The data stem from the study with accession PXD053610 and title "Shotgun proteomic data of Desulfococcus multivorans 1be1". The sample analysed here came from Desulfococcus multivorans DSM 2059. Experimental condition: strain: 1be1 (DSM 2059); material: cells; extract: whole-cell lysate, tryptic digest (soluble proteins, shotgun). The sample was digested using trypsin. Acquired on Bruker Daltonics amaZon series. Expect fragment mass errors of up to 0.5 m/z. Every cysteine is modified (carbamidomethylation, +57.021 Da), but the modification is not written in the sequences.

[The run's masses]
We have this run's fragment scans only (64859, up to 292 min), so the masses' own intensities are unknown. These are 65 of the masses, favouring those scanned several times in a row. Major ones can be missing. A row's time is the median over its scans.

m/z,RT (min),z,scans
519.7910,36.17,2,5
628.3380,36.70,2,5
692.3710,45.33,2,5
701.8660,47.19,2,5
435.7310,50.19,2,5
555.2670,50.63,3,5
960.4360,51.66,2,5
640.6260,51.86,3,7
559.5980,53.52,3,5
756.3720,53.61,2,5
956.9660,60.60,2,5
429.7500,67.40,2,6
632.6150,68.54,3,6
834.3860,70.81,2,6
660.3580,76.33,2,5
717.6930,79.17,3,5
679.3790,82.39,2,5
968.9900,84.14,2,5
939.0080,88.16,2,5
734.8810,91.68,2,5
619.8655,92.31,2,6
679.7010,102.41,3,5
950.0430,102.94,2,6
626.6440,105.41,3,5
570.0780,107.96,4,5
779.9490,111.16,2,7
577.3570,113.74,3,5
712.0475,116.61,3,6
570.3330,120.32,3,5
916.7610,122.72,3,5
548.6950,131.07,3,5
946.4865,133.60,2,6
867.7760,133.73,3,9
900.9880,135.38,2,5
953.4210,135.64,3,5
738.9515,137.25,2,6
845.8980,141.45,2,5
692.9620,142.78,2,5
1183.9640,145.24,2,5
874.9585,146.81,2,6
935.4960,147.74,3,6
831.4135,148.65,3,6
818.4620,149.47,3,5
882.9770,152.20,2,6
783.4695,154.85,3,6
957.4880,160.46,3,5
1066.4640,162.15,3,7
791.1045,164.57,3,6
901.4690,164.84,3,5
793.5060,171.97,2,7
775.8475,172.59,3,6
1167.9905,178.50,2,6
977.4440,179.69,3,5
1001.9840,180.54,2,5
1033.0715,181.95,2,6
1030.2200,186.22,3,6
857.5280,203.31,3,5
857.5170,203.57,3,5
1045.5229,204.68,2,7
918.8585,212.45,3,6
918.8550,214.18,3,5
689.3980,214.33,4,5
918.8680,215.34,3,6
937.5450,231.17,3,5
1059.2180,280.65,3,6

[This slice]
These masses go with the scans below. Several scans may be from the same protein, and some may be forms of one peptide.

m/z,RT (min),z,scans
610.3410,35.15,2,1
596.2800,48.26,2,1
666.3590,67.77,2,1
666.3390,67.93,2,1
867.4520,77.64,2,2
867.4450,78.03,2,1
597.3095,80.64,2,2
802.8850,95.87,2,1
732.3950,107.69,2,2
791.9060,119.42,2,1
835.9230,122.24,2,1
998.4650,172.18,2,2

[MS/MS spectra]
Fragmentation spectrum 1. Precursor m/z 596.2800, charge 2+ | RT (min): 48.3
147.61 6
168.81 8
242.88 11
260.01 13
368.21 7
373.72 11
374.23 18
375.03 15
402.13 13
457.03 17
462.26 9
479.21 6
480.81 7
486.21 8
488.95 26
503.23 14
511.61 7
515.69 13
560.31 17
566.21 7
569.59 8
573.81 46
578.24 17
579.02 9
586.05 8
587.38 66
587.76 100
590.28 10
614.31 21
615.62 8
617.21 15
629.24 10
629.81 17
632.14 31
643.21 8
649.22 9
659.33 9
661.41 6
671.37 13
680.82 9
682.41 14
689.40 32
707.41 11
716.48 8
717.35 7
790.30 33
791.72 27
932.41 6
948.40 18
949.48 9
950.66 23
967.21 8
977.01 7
Likeliest peptide: SGAWTEGENIK (confident)
Peak identities: 587.38 is precursor-H2O 2+; 790.30 is y(7); 689.40 is y(6); 632.14 is b(6); 488.95 is y(8) 2+; 614.31 is b(6)-H2O; 374.23 is y(3); 560.31 is y(5); 503.23 is y(4) or b(5); 402.13 is b(4); 671.37 is y(6)-H2O or b(7)-H2O; 486.21 is y(4)-NH3; 932.41 is b(9)

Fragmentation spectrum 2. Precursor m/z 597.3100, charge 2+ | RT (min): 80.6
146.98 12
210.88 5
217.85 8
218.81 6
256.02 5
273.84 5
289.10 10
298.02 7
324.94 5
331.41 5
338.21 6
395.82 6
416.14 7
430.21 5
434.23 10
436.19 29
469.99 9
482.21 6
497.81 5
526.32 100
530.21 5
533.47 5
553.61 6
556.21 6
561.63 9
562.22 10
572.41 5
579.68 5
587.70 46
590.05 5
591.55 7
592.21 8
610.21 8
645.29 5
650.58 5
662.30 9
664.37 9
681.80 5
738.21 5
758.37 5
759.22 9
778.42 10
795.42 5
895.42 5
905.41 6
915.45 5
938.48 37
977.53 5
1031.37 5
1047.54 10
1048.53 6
Likeliest peptide: AALCNDIFAAK (confident)
Peak identities: 526.32 is y(9) 2+; 938.48 is y(8); 436.19 is y(4); 146.98 is y(1); 562.22 is y(10) 2+; 1047.54 is b(10); 289.10 is y(3); 778.42 is y(7); 469.99 is y(8) 2+; 664.37 is y(6); 416.14 is b(4); 905.41 is b(8); 1048.53 is b(10) isotope; 645.29 is b(6); 758.37 is b(7); 530.21 is b(5); 256.02 is b(3)

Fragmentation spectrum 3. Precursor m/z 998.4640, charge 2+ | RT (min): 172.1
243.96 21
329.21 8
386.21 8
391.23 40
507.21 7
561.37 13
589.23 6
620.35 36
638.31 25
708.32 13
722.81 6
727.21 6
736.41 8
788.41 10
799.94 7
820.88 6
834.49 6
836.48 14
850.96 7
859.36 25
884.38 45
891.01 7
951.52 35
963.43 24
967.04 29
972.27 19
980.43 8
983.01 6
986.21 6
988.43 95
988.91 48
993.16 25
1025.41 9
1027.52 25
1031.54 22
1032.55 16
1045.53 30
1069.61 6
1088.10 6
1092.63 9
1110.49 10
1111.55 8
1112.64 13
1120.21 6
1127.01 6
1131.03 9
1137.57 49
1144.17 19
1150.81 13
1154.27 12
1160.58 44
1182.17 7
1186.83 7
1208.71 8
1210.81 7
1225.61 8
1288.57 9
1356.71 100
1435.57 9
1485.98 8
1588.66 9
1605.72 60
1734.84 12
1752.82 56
Likeliest peptide: SGQIECLAWDQFGLFPK (confident)
Peak identities: 1605.72 is b(14); 1752.82 is b(15); 1137.57 is y(9); 1160.58 is b(10); 391.23 is y(3); 951.52 is y(8); 1045.53 is b(9); 859.36 is b(8); 1027.52 is b(9)-H2O; 836.48 is y(7); 708.32 is y(6); 561.37 is y(5); 1734.84 is b(15)-H2O; 788.41 is b(7); 1288.57 is b(11); 1588.66 is b(14)-NH3; 1435.57 is b(12); 1208.71 is y(10); 386.21 is b(4)

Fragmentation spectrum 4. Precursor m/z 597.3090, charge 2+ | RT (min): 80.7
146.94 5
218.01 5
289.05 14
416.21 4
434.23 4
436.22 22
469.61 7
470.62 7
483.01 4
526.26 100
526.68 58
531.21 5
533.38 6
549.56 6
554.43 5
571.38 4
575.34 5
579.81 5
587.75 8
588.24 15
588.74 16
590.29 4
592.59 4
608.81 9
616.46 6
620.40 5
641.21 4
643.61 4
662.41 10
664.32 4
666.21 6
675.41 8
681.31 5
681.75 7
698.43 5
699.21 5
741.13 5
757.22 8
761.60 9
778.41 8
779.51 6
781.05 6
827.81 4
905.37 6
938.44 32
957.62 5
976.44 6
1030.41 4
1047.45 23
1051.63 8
The same precursor as scan 2 and at about the same time. The peaks in common include that scan's b(10), y(1), y(3), y(4), y(6), y(7), y(8) and y(9) 2+.
Likeliest peptide: AALCNDIFAAK (confident)
Peak identities: 526.26 is y(9) 2+; 938.44 is y(8); 1047.45 is b(10); 436.22 is y(4); 588.24 is precursor-H2O 2+; 289.05 is y(3); 778.41 is y(7); 1051.63 is y(9); 905.37 is b(8); 976.44 is b(9); 146.94 is y(1); 218.01 is y(2); 416.21 is b(4); 664.32 is y(6); 1030.41 is b(10)-NH3

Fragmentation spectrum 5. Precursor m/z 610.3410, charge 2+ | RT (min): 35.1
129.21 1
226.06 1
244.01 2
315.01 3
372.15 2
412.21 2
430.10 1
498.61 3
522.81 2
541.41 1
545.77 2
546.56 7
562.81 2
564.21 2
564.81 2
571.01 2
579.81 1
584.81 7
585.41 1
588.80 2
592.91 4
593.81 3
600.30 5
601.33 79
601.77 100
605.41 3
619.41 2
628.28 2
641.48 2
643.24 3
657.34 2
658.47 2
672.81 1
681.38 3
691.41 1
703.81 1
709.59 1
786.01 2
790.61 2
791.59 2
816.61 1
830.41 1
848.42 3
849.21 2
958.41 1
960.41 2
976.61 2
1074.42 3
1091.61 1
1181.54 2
Likeliest peptide: EKGDSFAIKPK (leaning)
Peak identities: 601.77 is precursor-H2O 2+; 848.42 is b(8); 315.01 is b(3); 545.77 is y(10) 2+; 790.61 is y(7)

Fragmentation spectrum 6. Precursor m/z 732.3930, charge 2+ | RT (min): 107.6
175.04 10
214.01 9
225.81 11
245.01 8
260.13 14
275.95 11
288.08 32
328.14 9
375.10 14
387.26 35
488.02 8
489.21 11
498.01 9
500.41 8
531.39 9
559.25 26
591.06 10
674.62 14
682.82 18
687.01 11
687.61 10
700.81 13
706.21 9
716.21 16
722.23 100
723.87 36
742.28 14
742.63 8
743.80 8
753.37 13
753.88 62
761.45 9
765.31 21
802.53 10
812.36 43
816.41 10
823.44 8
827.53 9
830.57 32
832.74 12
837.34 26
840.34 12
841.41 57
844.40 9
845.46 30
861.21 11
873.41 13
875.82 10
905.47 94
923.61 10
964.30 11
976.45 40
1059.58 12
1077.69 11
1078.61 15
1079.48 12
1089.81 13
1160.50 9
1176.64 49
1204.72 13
Likeliest peptide: VCDLAYNQLVLR (confident)
Peak identities: 722.23 is b(6); 905.47 is y(7); 1176.64 is b(10); 976.45 is y(8); 387.26 is y(3); 288.08 is y(2); 559.25 is b(5); 682.82 is y(11) 2+; 375.10 is b(3); 260.13 is b(2); 742.28 is y(6); 1204.72 is y(10); 1089.81 is y(9); 1059.58 is b(9)-H2O; 964.30 is b(8); 175.04 is y(1); 488.02 is b(4); 500.41 is y(4)

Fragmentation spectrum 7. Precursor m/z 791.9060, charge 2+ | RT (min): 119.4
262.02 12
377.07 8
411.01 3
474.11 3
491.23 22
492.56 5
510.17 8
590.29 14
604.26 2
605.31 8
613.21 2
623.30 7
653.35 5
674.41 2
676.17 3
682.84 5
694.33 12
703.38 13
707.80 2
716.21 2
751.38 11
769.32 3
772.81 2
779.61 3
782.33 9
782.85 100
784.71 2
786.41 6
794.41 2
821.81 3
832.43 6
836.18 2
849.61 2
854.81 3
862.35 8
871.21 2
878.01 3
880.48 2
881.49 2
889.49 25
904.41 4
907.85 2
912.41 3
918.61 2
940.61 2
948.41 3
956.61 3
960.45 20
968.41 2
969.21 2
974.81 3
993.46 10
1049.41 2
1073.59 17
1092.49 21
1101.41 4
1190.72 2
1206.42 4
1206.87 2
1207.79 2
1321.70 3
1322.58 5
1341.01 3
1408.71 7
Likeliest peptide: FASGFIAGELVNDSR (confident)
Peak identities: 782.85 is precursor-H2O 2+; 889.49 is y(8); 491.23 is y(4); 1092.49 is b(11); 960.45 is y(9); 1073.59 is y(10); 590.29 is y(5); 703.38 is y(6); 694.33 is b(7); 262.02 is y(2); 751.38 is b(8); 993.46 is b(10); 605.31 is b(6)-H2O; 510.17 is b(5); 862.35 is b(9)-H2O; 377.07 is y(3); 1408.71 is b(14); 623.30 is b(6); 832.43 is y(7); 682.84 is y(13) 2+; 474.11 is y(4)-NH3; 1321.70 is b(13); 880.48 is b(9)

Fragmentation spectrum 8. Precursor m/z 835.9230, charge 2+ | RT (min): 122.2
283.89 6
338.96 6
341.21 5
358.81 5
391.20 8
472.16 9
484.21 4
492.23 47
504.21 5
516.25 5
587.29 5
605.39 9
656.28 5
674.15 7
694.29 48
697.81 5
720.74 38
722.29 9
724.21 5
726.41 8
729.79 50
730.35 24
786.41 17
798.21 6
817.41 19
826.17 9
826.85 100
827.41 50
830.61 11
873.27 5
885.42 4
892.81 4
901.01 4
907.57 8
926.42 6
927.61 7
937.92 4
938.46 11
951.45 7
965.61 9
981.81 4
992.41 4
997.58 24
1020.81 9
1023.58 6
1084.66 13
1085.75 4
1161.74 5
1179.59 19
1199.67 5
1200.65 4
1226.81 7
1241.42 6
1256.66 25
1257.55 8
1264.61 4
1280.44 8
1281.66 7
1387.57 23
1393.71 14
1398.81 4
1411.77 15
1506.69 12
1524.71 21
Likeliest peptide: VIAMGDSYNDITMLK (confident)
Peak identities: 826.85 is precursor-H2O 2+; 729.79 is y(13) 2+; 694.29 is y(12) 2+; 492.23 is y(4); 720.74 is y(6); 1256.66 is y(11); 997.58 is y(8); 1387.57 is y(12); 1524.71 is b(14); 1179.59 is b(11); 817.41 is y(7)-NH3; 786.41 is y(14) 2+; 1411.77 is b(13); 1393.71 is b(13)-H2O; 1084.66 is y(9); 1506.69 is b(14)-H2O; 472.16 is b(5); 605.39 is y(5); 1257.55 is y(11) isotope; 1280.44 is b(12); 391.20 is y(3); 951.45 is b(9); 656.28 is b(7)-H2O; 1199.67 is y(10); 587.29 is b(6); 1161.74 is b(11)-H2O; 1200.65 is y(10) isotope; 1085.75 is y(9) isotope

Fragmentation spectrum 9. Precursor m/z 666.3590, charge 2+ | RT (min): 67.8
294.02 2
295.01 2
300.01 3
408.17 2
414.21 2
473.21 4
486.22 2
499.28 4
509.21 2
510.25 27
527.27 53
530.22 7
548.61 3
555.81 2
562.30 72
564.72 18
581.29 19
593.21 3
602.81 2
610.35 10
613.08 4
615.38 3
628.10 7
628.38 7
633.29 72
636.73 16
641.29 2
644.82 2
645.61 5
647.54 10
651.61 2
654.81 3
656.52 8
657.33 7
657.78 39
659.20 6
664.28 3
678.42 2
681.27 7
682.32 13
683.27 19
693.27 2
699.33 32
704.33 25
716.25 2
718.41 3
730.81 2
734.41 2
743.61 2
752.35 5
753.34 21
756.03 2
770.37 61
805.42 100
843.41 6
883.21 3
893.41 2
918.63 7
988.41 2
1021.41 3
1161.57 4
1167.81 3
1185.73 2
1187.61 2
Likeliest peptide: AVENITAAPGGGFK (confident)
Peak identities: 805.42 is y(9); 562.30 is y(6); 633.29 is y(7); 770.37 is b(8); 527.27 is b(5); 657.78 is precursor-H2O 2+; 699.33 is b(7); 510.25 is b(5)-NH3; 704.33 is y(8); 753.34 is b(8)-NH3; 581.29 is y(12) 2+; 682.32 is b(7)-NH3; 610.35 is b(6)-H2O; 918.63 is y(10); 681.27 is b(7)-H2O; 628.38 is b(6); 752.35 is b(8)-H2O; 499.28 is a(5); 1161.57 is y(12); 1021.41 is b(12)-NH3; 300.01 is b(3); 414.21 is b(4); 408.17 is y(4); 509.21 is b(5)-H2O

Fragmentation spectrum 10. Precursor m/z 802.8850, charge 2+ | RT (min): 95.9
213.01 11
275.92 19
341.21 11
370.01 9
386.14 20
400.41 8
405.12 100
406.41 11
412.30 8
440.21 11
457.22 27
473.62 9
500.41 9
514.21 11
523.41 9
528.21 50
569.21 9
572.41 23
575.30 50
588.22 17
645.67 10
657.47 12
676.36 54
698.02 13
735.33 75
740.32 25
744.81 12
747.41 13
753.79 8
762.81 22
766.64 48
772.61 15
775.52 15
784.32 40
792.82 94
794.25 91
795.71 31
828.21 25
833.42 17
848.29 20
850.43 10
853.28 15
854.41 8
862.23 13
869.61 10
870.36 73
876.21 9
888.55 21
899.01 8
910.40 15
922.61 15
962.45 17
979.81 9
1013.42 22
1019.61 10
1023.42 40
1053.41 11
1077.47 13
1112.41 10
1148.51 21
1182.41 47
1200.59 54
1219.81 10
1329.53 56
Likeliest peptide: AGWAAADNICGIETR (confident)
Peak identities: 405.12 is y(3); 794.25 is precursor-H2O 2+; 735.33 is y(6); 870.36 is b(9); 1329.53 is b(13); 1200.59 is b(12); 575.30 is y(5); 528.21 is b(6); 1182.41 is b(12)-H2O; 457.22 is b(5); 740.32 is b(8)-NH3; 1013.42 is b(10)-NH3; 1148.51 is y(10); 386.14 is b(4); 848.29 is y(7); 962.45 is y(8); 853.28 is b(9)-NH3; 1077.47 is y(9); 645.67 is y(12) 2+; 854.41 is b(9)-NH3 isotope

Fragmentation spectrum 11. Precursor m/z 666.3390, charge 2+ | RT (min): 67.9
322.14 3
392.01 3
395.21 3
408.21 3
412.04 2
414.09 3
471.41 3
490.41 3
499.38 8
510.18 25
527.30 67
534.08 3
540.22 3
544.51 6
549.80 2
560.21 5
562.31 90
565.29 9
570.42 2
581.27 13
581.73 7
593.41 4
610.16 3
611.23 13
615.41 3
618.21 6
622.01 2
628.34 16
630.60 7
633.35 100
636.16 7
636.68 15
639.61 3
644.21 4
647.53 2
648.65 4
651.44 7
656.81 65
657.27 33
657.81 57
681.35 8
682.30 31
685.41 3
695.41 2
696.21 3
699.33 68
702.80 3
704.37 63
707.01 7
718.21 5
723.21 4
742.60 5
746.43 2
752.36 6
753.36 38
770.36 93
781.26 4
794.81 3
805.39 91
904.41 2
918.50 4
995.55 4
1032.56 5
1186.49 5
Same precursor as scan 9 and at about the same time. Shared peaks include that scan's b(8), y(4), y(6), y(7), y(8), y(9), y(10) and y(12) 2+.
Likeliest peptide: AVENITAAPGGGFK (confident)
Peak identities: 633.35 is y(7); 770.36 is b(8); 805.39 is y(9); 562.31 is y(6); 699.33 is b(7); 527.30 is b(5); 704.37 is y(8); 753.36 is b(8)-NH3; 657.27 is precursor-H2O 2+; 682.30 is b(7)-NH3; 510.18 is b(5)-NH3; 628.34 is b(6); 581.27 is y(12) 2+; 611.23 is b(6)-NH3; 681.35 is b(7)-H2O; 499.38 is a(5); 752.36 is b(8)-H2O; 1032.56 is y(11); 918.50 is y(10); 408.21 is y(4)

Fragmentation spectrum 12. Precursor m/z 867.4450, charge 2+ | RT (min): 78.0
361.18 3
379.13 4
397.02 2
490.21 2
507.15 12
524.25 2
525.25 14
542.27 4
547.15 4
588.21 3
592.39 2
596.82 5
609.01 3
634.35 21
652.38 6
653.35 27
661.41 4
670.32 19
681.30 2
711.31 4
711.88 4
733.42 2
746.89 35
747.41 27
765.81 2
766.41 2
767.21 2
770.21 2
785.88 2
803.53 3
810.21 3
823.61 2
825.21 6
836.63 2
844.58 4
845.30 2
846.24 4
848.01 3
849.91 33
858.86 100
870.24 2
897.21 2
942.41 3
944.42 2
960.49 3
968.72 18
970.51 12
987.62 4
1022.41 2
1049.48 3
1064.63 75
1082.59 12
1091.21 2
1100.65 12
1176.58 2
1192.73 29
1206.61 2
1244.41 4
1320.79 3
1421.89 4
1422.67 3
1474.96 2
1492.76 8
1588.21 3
Likeliest peptide: QLATQQPGYISGETLK (confident)
Peak identities: 858.86 is precursor-H2O 2+; 1064.63 is y(10); 746.89 is y(14) 2+; 1192.73 is y(11); 747.41 is y(7); 653.35 is b(6)-NH3; 634.35 is y(6); 670.32 is b(6); 525.25 is b(5)-NH3; 1082.59 is b(10)-H2O; 1100.65 is b(10); 970.51 is b(9)-NH3; 1492.76 is y(14); 652.38 is b(6)-H2O; 596.82 is y(11) 2+; 542.27 is b(5); 711.31 is y(13) 2+; 987.62 is b(9); 361.18 is y(3); 803.53 is y(15) 2+; 1320.79 is y(12); 524.25 is b(5)-H2O

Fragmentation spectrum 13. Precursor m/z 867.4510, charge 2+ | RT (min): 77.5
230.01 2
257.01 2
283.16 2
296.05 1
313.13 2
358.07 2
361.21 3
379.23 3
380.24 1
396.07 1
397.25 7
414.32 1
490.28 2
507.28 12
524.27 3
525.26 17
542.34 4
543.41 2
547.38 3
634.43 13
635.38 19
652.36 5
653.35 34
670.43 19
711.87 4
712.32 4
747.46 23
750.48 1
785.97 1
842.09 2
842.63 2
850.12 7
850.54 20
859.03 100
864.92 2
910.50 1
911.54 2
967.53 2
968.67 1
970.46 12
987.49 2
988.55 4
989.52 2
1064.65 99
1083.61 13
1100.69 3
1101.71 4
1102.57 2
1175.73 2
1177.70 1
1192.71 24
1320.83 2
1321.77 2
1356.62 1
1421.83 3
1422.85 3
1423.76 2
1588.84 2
The same precursor as scan 12. The peaks in common include that scan's b(5), b(6), b(10), y(3), y(6), y(7), y(10) and y(11).
Likeliest peptide: QLATQQPGYISGETLK (confident)
Peak identities: 1064.65 is y(10); 653.35 is b(6)-NH3; 1192.71 is y(11); 747.46 is y(7); 670.43 is b(6); 525.26 is b(5)-NH3; 634.43 is y(6); 1083.61 is b(10)-NH3; 970.46 is b(9)-NH3; 397.25 is b(4)-NH3; 652.36 is b(6)-H2O; 542.34 is b(5); 1100.69 is b(10); 547.38 is y(5); 524.27 is b(5)-H2O; 361.21 is y(3); 1421.83 is y(13); 313.13 is b(3); 543.41 is b(5) isotope; 414.32 is b(4); 750.48 is b(7)-NH3

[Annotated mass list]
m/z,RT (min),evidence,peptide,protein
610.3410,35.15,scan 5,EKGDSFAIKPK (uncertain),"Tellurium resistance (S7U1V6), if the peptide is right"
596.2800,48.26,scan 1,SGAWTEGENIK,Tellurium resistance (S7U1V6)
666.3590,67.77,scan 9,AVENITAAPGGGFK,"Pyridine nucleotide-disulfide oxidoreductase, FAD/NAD(P)-binding domain containing protein (S7TWD3)"
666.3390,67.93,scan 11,AVENITAAPGGGFK,"Pyridine nucleotide-disulfide oxidoreductase, FAD/NAD(P)-binding domain containing protein (S7TWD3)"
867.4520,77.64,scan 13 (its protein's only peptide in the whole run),QLATQQPGYISGETLK,Antibiotic biosynthesis monooxygenase (S7TWR3) (rests on one peptide)
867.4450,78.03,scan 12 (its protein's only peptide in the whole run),QLATQQPGYISGETLK,Antibiotic biosynthesis monooxygenase (S7TWR3) (rests on one peptide)
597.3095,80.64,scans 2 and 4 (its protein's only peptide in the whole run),AALCNDIFAAK,Ribose 5-phosphate isomerase B (S7TZT4) (rests on one peptide)
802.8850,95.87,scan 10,AGWAAADNICGIETR,"Pyridine nucleotide-disulfide oxidoreductase, FAD/NAD(P)-binding domain containing protein (S7TWD3)"
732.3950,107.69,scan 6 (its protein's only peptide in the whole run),VCDLAYNQLVLR,Uncharacterized protein (S7TGU9) (rests on one peptide)
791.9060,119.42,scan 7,FASGFIAGELVNDSR,Tellurium resistance (S7U1V6)
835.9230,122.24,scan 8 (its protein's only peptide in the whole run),VIAMGDSYNDITMLK,phosphoserine phosphatase (S7TDE5) (rests on one peptide)
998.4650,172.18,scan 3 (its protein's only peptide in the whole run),SGQIECLAWDQFGLFPK,Curli production assembly/transport component CsgG (S7VCG6) (rests on one peptide)

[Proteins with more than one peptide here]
- Scans 1 and 7: 2 peptides of Tellurium resistance (dsmv_1303, S7U1V6). These scans cover residues 148-162 and 278-288 of its 387 residues. Scan 5 may belong here too.
- Scans 9, 10 and 11: 2 peptides of Pyridine nucleotide-disulfide oxidoreductase, FAD/NAD(P)-binding domain containing protein (dsmv_2132, S7TWD3). These scans cover residues 212-225 and 306-320 of its 447 residues.